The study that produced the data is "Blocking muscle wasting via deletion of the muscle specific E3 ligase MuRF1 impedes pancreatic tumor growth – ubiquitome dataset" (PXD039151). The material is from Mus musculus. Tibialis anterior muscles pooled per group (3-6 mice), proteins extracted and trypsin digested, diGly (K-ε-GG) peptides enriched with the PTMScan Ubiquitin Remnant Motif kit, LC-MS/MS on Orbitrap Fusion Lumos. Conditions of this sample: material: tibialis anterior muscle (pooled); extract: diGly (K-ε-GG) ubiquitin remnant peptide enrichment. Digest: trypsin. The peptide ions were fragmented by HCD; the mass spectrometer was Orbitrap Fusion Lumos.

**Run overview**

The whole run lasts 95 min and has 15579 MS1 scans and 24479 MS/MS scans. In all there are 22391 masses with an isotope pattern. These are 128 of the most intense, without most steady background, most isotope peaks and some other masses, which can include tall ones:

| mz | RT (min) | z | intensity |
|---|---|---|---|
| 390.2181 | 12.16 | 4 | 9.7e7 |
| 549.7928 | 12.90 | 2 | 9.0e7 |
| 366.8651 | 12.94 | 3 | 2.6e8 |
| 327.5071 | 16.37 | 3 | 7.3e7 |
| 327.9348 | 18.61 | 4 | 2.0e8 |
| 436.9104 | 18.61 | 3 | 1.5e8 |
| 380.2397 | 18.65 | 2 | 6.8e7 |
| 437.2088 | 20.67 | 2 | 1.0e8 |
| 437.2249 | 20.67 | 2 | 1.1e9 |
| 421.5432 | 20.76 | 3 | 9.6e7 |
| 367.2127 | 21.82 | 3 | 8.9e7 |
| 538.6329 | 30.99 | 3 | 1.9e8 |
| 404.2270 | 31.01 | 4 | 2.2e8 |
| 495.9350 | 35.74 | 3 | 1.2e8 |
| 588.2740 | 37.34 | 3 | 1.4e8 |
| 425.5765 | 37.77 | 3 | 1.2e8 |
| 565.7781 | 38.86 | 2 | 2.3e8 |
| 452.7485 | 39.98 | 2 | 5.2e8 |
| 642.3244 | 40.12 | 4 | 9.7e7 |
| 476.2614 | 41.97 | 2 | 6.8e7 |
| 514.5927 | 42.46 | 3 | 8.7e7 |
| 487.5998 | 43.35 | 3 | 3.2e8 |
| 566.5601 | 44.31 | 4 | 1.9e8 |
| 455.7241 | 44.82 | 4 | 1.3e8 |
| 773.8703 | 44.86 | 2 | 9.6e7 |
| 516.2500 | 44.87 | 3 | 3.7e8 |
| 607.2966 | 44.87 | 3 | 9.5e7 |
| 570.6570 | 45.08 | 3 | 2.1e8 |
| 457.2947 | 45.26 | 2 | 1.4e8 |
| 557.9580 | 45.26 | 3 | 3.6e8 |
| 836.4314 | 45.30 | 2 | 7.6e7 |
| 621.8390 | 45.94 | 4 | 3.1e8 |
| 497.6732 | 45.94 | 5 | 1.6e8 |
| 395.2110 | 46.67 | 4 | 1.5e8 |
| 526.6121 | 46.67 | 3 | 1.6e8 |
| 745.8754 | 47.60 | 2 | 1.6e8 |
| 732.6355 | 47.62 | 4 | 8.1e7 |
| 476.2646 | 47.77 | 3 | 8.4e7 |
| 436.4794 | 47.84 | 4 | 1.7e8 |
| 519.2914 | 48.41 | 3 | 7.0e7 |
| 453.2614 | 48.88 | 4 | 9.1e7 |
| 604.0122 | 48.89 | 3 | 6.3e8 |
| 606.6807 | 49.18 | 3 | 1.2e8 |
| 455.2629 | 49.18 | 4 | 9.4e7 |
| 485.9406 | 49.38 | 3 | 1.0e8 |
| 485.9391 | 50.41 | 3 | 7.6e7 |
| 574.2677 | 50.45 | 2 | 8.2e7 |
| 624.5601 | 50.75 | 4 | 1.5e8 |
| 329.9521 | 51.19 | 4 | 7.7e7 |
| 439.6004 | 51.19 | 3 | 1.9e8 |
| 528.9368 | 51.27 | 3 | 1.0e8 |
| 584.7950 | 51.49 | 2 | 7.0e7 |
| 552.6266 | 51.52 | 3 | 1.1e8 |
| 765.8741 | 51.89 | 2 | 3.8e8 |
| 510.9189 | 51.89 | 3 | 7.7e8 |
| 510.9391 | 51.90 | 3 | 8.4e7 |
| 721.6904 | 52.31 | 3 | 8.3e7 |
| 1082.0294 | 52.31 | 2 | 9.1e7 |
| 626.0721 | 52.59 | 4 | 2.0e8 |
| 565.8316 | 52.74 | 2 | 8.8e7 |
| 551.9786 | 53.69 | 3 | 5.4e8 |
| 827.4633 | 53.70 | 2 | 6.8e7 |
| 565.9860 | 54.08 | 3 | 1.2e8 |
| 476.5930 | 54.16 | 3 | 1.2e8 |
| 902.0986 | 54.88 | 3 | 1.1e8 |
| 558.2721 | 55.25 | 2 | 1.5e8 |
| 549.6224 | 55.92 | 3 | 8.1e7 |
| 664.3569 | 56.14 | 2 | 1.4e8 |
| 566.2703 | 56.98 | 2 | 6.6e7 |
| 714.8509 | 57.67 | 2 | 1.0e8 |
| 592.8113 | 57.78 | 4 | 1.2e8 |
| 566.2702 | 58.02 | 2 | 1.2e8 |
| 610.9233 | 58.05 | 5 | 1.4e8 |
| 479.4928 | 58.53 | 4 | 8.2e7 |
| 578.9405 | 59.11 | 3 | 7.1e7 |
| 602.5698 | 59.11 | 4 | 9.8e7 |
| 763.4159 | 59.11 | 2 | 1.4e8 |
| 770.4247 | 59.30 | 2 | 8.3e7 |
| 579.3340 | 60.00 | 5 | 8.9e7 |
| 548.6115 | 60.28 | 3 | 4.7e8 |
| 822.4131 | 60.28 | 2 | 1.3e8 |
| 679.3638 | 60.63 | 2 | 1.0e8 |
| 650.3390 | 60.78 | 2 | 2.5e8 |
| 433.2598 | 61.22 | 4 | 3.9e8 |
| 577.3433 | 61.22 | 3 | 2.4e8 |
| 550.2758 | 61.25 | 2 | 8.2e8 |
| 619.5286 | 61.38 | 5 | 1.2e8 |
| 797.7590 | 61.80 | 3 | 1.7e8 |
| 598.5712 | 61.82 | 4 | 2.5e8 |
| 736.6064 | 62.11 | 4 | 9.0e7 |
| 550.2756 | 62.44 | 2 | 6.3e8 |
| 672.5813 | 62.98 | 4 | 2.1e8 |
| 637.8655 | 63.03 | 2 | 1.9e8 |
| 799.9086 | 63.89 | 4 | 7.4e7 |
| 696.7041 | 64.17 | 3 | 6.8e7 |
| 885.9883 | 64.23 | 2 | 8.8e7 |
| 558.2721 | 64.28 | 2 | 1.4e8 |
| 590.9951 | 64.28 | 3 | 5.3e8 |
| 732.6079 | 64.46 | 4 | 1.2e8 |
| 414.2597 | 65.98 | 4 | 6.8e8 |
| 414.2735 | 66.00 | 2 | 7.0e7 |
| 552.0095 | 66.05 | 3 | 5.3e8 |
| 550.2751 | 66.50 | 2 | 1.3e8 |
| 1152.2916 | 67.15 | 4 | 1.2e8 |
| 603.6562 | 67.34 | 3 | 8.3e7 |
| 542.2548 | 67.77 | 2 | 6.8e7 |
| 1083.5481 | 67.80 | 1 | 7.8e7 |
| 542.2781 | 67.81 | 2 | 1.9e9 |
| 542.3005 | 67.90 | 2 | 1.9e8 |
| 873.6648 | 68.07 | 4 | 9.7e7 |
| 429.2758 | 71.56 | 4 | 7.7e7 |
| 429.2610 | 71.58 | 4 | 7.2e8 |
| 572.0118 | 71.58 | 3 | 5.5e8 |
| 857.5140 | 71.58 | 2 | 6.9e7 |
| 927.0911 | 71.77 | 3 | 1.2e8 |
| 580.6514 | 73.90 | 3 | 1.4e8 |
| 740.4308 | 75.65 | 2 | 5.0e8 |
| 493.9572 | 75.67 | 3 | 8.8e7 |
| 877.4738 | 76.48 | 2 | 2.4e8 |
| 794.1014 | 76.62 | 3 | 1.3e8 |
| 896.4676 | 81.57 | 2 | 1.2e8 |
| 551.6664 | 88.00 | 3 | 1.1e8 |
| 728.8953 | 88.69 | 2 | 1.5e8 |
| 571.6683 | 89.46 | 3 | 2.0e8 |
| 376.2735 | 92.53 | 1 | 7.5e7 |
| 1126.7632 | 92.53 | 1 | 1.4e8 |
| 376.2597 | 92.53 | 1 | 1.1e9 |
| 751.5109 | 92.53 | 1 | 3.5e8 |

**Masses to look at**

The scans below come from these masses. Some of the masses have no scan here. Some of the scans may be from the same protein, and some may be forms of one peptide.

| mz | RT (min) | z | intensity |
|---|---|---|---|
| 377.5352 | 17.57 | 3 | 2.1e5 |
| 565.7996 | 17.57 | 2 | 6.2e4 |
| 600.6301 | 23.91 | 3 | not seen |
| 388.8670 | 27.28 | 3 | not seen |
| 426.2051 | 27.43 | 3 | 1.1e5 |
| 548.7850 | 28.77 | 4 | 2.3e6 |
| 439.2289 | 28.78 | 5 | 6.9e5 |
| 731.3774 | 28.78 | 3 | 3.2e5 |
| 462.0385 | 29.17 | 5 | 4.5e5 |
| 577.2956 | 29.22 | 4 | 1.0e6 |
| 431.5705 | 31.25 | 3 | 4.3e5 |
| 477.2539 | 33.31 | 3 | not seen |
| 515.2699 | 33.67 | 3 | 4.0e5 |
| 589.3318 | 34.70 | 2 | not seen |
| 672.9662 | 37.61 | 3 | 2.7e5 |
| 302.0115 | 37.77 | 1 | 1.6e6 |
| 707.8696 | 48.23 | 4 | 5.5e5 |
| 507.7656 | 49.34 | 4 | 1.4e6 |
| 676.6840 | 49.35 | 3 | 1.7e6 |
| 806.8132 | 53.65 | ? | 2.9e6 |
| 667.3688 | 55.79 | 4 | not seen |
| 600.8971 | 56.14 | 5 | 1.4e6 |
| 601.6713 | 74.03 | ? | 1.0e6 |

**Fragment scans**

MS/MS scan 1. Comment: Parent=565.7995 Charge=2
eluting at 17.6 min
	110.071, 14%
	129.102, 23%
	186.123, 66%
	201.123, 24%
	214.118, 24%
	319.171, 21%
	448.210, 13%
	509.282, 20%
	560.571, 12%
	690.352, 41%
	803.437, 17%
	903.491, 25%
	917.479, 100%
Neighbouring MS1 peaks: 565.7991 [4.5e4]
Ion assignments: 319.171 y3 +GSR, 448.210 y4 +E, 690.352 y5 +K[GG], 803.437 y6 +I, 917.479 y7 +N, 214.118 b2 +NV, 186.123 a2
Possible peptides:
  NVNIK[GG]EGSR (prob. 99%)

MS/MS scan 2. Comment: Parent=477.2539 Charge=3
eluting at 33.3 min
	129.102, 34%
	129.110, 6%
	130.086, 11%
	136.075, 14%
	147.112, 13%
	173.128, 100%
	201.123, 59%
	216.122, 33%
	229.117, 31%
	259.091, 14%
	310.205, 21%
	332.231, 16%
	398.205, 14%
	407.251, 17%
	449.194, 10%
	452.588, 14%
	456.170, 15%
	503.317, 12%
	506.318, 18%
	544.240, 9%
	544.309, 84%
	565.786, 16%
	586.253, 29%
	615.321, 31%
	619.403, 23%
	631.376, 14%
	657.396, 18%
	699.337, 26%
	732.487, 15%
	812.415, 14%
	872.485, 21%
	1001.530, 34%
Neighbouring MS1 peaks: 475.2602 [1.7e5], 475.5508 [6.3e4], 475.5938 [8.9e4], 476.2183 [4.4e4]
Ion assignments: 147.112 y1 +K, 332.231 y3 +GK, 544.309 y5 +PD, 657.396 y6 +L, 872.485 y8 +SQ, 1001.530 y9 +E, 565.786 y10^2 +E, 615.321 y11^2 +V, 201.123 b2 +SL, 129.102 y1-H2O, 130.086 y1-NH3, 173.128 a2, 229.117 int VE, 259.091 int EE, 398.205 int PDGK
Possible peptides:
  SLVEESQLPDGKK (prob. 99%)

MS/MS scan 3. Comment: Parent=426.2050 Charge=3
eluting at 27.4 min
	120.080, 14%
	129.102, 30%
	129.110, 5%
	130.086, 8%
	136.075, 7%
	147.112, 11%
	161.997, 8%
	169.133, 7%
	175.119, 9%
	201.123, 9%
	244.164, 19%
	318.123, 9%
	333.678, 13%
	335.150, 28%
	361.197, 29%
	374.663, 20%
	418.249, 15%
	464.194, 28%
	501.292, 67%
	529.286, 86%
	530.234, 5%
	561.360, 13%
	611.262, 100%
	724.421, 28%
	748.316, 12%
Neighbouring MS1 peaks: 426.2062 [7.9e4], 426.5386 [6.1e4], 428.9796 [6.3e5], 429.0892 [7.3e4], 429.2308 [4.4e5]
Ion assignments: 175.119 y1 +R, 335.150 y2 +C[Carbamidomethyl], 464.194 y3 +E, 611.262 y4 +F, 748.316 y5 +H, 374.663 y5^2, 361.197 b3 +RFG, 529.286 b5 +PA, 333.678 b6^2 +H, 318.123 y2-NH3, 501.292 a5, 120.080 F immonium
Possible peptides:
  RFGPAHFEC[Carbamidomethyl]R (prob. 99%)

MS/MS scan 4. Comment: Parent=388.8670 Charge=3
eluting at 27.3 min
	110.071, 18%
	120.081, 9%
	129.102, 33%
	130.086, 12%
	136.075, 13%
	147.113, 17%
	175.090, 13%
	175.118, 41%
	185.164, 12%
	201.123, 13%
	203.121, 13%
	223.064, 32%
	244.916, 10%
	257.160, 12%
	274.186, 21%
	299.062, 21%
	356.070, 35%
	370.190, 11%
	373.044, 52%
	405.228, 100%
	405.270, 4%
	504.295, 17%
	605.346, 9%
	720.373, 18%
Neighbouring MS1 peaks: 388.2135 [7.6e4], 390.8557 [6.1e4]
Ion assignments: 175.118 y1 +R, 274.186 y2 +V, 405.228 y3 +M, 203.121 y3^2, 504.295 y4 +V, 605.346 y5 +T, 720.373 y6 +D, 257.160 y2-NH3, 175.090 a2, 201.123 int TV
Possible peptides:
  MAK[GG]DTVMVR (prob. 99%)

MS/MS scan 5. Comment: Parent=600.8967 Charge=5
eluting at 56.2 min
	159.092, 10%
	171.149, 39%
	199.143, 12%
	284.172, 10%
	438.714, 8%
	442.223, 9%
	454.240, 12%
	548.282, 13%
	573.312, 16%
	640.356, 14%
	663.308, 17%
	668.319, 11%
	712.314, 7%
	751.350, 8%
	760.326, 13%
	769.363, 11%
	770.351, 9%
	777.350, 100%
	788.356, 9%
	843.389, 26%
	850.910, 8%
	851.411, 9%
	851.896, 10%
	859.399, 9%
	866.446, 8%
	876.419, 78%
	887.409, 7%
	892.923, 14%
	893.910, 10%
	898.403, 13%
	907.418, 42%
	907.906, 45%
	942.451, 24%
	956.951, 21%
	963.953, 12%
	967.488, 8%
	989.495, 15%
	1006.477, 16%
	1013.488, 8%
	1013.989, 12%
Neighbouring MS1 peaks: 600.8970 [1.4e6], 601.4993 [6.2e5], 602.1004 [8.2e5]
Ion assignments: 284.172 y2 +HK, 548.282 y4 +YT, 663.308 y5 +D, 777.350 y6 +N, 876.419 y7 +V, 438.714 y7^2, 989.495 y8 +I, 850.910 y14^2, 199.143 b2 +VV, 640.356 b6, 866.446 b8 +PE, 967.488 b9 +T, 942.451 b16^2, 1006.477 b17^2 +Q, 760.326 y6-NH3, 859.399 y7-NH3, 171.149 a2, 442.223 int GRPM, 159.092 W immonium, 851.411 y14^2 M+1
Possible peptides:
  VVGRPMPETFWFHNGQQIVNDYTHK (prob. 99%)

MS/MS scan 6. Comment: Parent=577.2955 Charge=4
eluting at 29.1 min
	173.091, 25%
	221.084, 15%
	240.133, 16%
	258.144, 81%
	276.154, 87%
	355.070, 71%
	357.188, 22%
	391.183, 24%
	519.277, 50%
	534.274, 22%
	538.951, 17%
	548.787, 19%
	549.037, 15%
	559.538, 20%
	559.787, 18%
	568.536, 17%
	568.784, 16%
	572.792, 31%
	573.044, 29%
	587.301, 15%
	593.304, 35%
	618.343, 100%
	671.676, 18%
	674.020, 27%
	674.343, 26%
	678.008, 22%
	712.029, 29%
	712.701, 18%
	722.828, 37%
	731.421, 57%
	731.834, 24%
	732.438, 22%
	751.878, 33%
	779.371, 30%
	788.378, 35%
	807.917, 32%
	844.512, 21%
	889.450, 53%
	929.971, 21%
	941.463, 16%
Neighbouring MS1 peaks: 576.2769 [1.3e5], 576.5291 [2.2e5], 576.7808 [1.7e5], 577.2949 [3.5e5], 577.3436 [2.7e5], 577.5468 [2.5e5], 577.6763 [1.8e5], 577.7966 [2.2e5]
Ion assignments: 276.154 y2 +EK, 391.183 y3 +D, 519.277 y4 +K, 618.343 y5 +V, 731.421 y6 +I, 844.512 y7 +L, 807.917 y15^2, 538.951 y15^3, 889.450 y16^2 +Y, 593.304 y16^3, 674.020 y17^3 +K[GG], 712.029 y18^3 +N, 534.274 y18^4, 559.538 y19^4 +T, 173.091 b2 +AT, 731.834 b13^2, 788.378 b14^2 +L, 258.144 y2-H2O, 722.828 b13-H2O^2, 779.371 b14-H2O^2, 572.792 precursor-H2O^4, 573.044 precursor-NH3^4, 357.188 int NK[GG], 559.787 y19^4 M+1
Possible peptides:
  ATNK[GG]YGTDHTSATLIVKDEK (prob. 99%)

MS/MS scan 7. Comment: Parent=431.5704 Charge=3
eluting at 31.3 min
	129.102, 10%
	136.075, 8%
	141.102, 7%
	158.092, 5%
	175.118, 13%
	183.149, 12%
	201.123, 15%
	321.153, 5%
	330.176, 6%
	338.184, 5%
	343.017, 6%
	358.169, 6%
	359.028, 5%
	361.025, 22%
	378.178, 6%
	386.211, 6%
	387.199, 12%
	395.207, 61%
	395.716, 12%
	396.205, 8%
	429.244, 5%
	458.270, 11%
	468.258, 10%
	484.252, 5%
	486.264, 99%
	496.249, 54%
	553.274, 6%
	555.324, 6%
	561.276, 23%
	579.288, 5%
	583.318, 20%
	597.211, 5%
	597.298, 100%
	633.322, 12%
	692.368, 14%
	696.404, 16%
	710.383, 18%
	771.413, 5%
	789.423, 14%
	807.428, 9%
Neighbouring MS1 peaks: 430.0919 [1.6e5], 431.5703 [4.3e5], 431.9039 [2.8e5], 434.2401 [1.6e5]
Ion assignments: 175.118 y1 +R, 338.184 y2 +Y, 395.207 y3 +G, 496.249 y4 +T, 597.298 y5 +T, 710.383 y6 +L, 807.428 y7 +P, 330.176 b2 +K[GG]S, 387.199 b3 +G, 486.264 b4 +V, 583.318 b5 +P, 696.404 b6 +L, 158.092 y1-NH3, 321.153 y2-NH3, 378.178 y3-NH3, 579.288 y5-H2O, 692.368 y6-H2O, 789.423 y7-H2O, 468.258 b4-H2O, 458.270 a4, 555.324 a5, 633.322 int PLTTGY, 136.075 Y immonium
Possible peptides:
  K[GG]SGVPLTTGYR (prob. 99%)

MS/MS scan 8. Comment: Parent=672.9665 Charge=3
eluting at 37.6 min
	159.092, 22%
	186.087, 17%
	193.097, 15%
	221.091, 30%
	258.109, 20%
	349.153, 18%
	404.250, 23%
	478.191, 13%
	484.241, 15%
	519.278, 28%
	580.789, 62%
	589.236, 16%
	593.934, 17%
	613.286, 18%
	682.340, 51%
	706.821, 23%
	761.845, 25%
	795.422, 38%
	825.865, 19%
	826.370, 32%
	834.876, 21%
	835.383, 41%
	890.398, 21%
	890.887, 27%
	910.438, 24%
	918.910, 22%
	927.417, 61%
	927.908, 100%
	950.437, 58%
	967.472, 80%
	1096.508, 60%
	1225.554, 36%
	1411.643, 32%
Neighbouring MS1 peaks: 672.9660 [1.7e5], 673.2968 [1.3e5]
Ion assignments: 404.250 y3 +KEK, 519.278 y4 +D, 682.340 y5 +Y, 795.422 y6 +L, 910.438 y7 +D, 967.472 y8 +G, 484.241 y8^2, 1096.508 y9 +E, 1225.554 y10 +E, 613.286 y10^2, 1411.643 y11 +W, 834.876 y13^2 +EQ, 927.417 y15^2 +GQ, 221.091 b2 +YG, 349.153 b3 +Q, 478.191 b4 +E, 950.437 y8-NH3, 761.845 y12-NH3^2, 825.865 y13-H2O^2, 826.370 y13-NH3^2, 890.398 y14-NH3^2, 918.910 y15-NH3^2, 589.236 b5-NH3, 193.097 a2, 186.087 int GQ, 258.109 int QE, 159.092 W immonium, 835.383 y13^2 M+1
Possible peptides:
  YGQEQWEEGDLYDKEK (prob. 99%)

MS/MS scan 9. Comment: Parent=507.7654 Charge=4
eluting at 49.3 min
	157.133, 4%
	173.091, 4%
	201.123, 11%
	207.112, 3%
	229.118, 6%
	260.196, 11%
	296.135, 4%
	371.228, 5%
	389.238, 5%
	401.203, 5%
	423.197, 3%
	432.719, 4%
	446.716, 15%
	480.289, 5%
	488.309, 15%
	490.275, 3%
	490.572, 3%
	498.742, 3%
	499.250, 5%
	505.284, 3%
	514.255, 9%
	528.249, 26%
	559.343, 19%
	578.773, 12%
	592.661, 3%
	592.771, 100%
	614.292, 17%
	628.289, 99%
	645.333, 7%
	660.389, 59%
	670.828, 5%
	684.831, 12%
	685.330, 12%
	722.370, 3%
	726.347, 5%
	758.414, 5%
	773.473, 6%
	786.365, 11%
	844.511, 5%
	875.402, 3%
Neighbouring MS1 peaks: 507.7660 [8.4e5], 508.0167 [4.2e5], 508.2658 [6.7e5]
Ion assignments: 260.196 y2 +LK, 389.238 y3 +E, 488.309 y4 +V, 559.343 y5 +A, 660.389 y6 +T, 773.473 y7 +I, 844.511 y8 +A, 446.716 b7^2, 528.249 b8^2 +Y, 592.771 b9^2 +E, 628.289 b10^2 +A, 684.831 b11^2 +I, 490.572 b12^3 +T, 514.255 b13^3 +A, 371.228 y3-H2O, 875.402 b7-NH3, 726.347 b12-H2O^2, 173.091 int TA, 201.123 int VE-CO, 229.118 int VE, 401.203 int TAVE, 685.330 b11^2 M+1
Possible peptides:
  RRTEEGYYEAITAVELK (prob. 99%)

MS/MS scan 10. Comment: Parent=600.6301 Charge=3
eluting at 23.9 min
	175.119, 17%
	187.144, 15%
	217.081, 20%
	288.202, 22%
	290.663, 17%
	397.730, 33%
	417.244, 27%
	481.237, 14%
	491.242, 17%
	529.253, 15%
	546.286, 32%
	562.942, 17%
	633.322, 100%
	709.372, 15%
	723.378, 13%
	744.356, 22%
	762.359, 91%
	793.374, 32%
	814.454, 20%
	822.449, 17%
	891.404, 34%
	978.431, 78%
Ion assignments: 175.119 y1 +R, 288.202 y2 +L, 417.244 y3 +E, 546.286 y4 +E, 633.322 y5 +S, 762.359 y6 +E, 891.404 y7 +E, 978.431 y8 +S, 793.374 y12^2, 481.237 b4, 723.378 b5 +K[GG], 822.449 b6 +V, 529.253 y4-NH3, 744.356 y6-H2O, 187.144 a2, 217.081 int SE
Possible peptides:
  ITHEK[GG]VSEESEELR (prob. 99%)

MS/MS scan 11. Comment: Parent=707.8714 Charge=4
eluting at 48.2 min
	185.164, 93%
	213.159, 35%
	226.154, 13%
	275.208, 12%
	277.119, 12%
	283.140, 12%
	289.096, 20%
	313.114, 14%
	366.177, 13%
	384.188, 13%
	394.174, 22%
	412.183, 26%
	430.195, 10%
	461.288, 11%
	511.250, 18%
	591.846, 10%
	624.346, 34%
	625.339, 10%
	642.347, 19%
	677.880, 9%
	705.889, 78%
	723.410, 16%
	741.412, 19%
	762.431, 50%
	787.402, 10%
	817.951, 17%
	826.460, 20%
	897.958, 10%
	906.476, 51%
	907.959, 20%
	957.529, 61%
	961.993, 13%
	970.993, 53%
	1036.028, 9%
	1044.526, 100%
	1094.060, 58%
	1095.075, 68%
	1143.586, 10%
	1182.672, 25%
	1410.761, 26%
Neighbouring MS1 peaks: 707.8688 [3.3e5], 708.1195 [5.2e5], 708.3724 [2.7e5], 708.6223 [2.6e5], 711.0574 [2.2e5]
Ion assignments: 275.208 y2 +KK, 461.288 y3 +W, 624.346 y4 +Y, 723.410 y5 +V, 957.529 y7 +PH, 1182.672 y9 +PK, 591.846 y9^2, 1410.761 y12 +GGN, 705.889 y12^2, 762.431 y13^2 +I, 826.460 y14^2 +Q, 906.476 y15^2 +C[Carbamidomethyl], 970.993 y16^2 +E, 1044.526 y17^2 +F, 1094.060 y18^2 +V, 1143.586 y19^2 +V, 213.159 b2 +LV, 642.347 b7, 741.412 b8 +V, 817.951 y14-NH3^2, 897.958 y15-NH3^2, 961.993 y16-H2O^2, 1036.028 y17-NH3^2, 185.164 a2, 226.154 int PK, 277.119 int FE, 289.096 int C[Carbamidomethyl]Q
Possible peptides:
  LVEGGSVVFEC[Carbamidomethyl]QIGGNPKPHVYWKK (prob. 99%)

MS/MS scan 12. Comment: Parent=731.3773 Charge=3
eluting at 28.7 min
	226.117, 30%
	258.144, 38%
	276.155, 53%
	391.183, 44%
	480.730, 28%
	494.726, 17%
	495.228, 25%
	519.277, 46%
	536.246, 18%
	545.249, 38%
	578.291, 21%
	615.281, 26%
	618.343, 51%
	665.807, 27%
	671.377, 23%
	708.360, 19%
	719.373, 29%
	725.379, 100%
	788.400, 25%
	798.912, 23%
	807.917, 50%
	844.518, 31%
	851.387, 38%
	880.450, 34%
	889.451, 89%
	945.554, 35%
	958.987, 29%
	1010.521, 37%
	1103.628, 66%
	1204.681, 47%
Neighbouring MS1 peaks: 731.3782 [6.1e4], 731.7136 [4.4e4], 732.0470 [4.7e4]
Compared with scan 6, this peptide measures about 114.04 Da lighter. Recurring here: that scan's y2, y3, y4, y5, y7, y15^2 and y16^2.
Ion assignments: 276.155 y2 +EK, 391.183 y3 +D, 519.277 y4 +K, 618.343 y5 +V, 844.518 y7 +LI, 945.554 y8 +T, 1103.628 y10 +SA, 1204.681 y11 +T, 671.377 y12^2 +H, 807.917 y15^2 +GTD, 889.451 y16^2 +Y, 1010.521 y18^2 +NK, 578.291 b5, 851.387 b8 +GTD, 494.726 b9^2 +H, 545.249 b10^2 +T, 958.987 b18^2, 258.144 y2-H2O, 798.912 y15-H2O^2, 880.450 y16-H2O^2, 536.246 b10-H2O^2, 615.281 b12-H2O^2, 665.807 b13-H2O^2, 725.379 precursor-H2O^3
Possible peptides:
  ATNKYGTDHTSATLIVKDEK (prob. 99%)

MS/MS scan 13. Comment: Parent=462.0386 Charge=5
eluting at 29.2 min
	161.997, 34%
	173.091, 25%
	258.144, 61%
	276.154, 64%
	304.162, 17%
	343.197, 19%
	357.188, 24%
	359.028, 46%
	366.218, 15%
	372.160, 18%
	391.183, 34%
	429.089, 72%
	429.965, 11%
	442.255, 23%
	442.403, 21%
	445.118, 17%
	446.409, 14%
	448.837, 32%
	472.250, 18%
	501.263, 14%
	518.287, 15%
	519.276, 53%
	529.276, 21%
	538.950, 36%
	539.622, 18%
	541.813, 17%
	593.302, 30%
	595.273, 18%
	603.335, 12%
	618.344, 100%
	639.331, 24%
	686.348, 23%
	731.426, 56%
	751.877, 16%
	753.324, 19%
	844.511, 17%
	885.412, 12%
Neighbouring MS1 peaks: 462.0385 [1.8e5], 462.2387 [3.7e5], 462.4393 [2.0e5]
Same neutral mass as scan 6, at another charge and at about the same time. Recurring here: scan 6's y2, y3, y4, y5, y6, y7, y15^3 and y16^3.
Ion assignments: 276.154 y2 +EK, 391.183 y3 +D, 519.276 y4 +K, 618.344 y5 +V, 731.426 y6 +I, 366.218 y6^2, 844.511 y7 +L, 538.950 y15^3, 593.302 y16^3 +Y, 173.091 b2 +AT, 529.276 b4 +NK[GG], 639.331 b17^3, 258.144 y2-H2O, 501.263 y4-H2O, 343.197 int VKD, 357.188 int NK[GG]
Possible peptides:
  ATNK[GG]YGTDHTSATLIVKDEK (prob. 90%)

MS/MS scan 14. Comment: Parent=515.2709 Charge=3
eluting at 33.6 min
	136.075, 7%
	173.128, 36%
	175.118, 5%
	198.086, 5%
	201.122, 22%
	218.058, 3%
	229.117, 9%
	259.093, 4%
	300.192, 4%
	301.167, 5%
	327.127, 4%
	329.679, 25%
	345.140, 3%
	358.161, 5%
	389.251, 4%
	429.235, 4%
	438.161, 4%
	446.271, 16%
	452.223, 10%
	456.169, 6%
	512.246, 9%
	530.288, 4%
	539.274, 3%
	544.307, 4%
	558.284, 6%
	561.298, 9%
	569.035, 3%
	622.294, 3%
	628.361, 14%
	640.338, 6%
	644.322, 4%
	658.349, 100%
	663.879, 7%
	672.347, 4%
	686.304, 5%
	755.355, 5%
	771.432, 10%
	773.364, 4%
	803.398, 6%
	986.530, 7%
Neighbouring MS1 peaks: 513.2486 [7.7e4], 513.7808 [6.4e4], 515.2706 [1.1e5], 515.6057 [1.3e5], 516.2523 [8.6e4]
Against scan 2, the neutral mass is about 114.05 Da heavier. The peaks in common include that scan's b2. Moved by the same mass, divided by the ion's charge: that scan's y3 to 446.271, y5 to 658.349, y6 to 771.432, y8 to 986.530, y11^2 to 672.347.
Ion assignments: 389.251 y2 +K[GG]K, 446.271 y3 +G, 561.298 y4 +D, 658.349 y5 +P, 329.679 y5^2, 771.432 y6 +L, 986.530 y8 +SQ, 672.347 y11^2 +VEE, 201.122 b2 +SL, 300.192 b3 +V, 429.235 b4 +E, 558.284 b5 +E, 773.364 b7 +SQ, 640.338 y5-H2O, 755.355 b7-H2O, 173.128 a2, 229.117 int VE, 259.093 int EE, 327.127 int ESQ-H2O, 345.140 int ESQ, 358.161 int VEE, 512.246 int PDGK[GG]
Possible peptides:
  SLVEESQLPDGK[GG]K (prob. 95%)
  SLVEESQLPDGKK[GG] (prob. 5%)

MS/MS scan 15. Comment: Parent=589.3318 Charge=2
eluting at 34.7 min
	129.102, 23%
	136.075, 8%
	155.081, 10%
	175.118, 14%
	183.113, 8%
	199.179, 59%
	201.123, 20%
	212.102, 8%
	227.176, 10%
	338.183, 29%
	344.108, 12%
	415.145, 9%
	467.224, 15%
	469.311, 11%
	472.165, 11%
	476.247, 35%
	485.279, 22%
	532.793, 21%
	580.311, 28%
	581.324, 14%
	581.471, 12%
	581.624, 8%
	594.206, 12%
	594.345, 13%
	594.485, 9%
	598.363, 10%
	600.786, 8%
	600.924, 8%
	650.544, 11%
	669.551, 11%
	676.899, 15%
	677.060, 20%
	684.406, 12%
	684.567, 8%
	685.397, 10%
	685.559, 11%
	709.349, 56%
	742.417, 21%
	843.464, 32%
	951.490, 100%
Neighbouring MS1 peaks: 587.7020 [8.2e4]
Ion assignments: 175.118 y1 +R, 338.183 y2 +Y, 467.224 y3 +E, 580.311 y4 +I, 709.349 y5 +E, 951.490 y6 +K[GG], 476.247 y6^2, 532.793 y7^2 +I, 227.176 b2 +LI, 469.311 b3 +K[GG], 598.363 b4 +E, 581.324 b4-NH3, 199.179 a2, 136.075 Y immonium
Possible peptides:
  LIK[GG]EIEYR (prob. 99%)

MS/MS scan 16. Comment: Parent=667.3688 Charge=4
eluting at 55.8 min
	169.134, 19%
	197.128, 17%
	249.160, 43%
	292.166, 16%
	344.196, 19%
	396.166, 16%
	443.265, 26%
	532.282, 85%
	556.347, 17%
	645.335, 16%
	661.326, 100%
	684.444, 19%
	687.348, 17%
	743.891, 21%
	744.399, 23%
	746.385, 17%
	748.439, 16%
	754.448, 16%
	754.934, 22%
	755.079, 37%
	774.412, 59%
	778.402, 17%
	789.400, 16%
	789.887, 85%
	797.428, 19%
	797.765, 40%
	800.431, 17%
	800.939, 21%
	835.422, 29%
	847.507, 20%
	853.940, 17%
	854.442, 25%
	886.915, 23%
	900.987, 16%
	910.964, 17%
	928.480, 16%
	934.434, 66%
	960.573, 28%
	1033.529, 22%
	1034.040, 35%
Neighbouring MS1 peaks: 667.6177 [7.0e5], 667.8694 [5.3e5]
Ion assignments: 532.282 y5, 661.326 y6 +E, 774.412 y7 +L, 934.434 y8 +C[Carbamidomethyl], 789.887 y13^2, 853.940 y14^2 +K, 1033.529 y17^2 +FVL, 797.428 y20^3 +KPV, 748.439 b6, 847.507 b7 +V, 960.573 b8 +L, 249.160 a2, 169.134 int PV-CO, 197.128 int PV, 292.166 int YK, 344.196 int PVF, 443.265 int PVFV, 556.347 int PVFVL, 645.335 int PASFK[GG], 684.444 int PVFVLK, 797.765 y20^3 M+1, 854.442 y14^2 M+1
Possible peptides:
  LYKPVFVLKPASFK[GG]C[Carbamidomethyl]LEGQTAR (prob. 90%)

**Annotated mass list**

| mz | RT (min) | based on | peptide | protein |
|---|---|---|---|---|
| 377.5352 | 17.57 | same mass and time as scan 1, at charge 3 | NVNIK[GG]EGSR | Ttn |
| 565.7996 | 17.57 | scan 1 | NVNIK[GG]EGSR | Ttn |
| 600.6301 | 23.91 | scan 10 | ITHEK[GG]VSEESEELR | Ttn |
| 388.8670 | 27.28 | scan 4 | MAK[GG]DTVMVR | Ttn |
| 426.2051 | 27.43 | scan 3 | RFGPAHFEC[Carbamidomethyl]R | Ttn |
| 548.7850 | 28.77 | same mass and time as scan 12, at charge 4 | ATNKYGTDHTSATLIVKDEK | Ttn |
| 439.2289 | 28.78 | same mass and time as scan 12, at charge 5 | ATNKYGTDHTSATLIVKDEK | Ttn |
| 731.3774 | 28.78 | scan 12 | ATNKYGTDHTSATLIVKDEK | Ttn |
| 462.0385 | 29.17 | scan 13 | ATNK[GG]YGTDHTSATLIVKDEK | Ttn |
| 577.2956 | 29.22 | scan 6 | ATNK[GG]YGTDHTSATLIVKDEK | Ttn |
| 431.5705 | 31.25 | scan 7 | K[GG]SGVPLTTGYR | Ttn |
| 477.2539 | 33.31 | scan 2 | SLVEESQLPDGKK | Ttn |
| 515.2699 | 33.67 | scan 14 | SLVEESQLPDGK[GG]K (site uncertain) | Ttn |
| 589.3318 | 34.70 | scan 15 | LIK[GG]EIEYR | Ttn |
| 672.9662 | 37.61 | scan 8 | YGQEQWEEGDLYDKEK | Ttn |
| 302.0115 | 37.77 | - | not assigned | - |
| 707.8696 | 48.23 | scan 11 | LVEGGSVVFEC[Carbamidomethyl]QIGGNPKPHVYWKK | Ttn |
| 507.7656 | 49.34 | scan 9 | RRTEEGYYEAITAVELK | Ttn |
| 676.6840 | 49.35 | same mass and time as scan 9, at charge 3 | RRTEEGYYEAITAVELK | Ttn |
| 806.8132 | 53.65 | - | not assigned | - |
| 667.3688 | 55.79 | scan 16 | LYKPVFVLKPASFK[GG]C[Carbamidomethyl]LEGQTAR | Ttn |
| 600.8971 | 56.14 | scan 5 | VVGRPMPETFWFHNGQQIVNDYTHK | Ttn |
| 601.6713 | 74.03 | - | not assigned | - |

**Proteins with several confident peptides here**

- Scans 1, 2, 3, 4, 5, 6, 7, 8, 9, 10, 11, 12, 13, 14, 15 and 16: 13 peptides of Titin (Ttn, A2ASS6). These scans cover residues 1095-1129, 1231-1239, 1256-1263, 1460-1481, 1486-1510, 1570-1578, 1690-1705, 1722-1731, 1785-1817, 1991-2004 and 2009-2025 of its 35213 residues.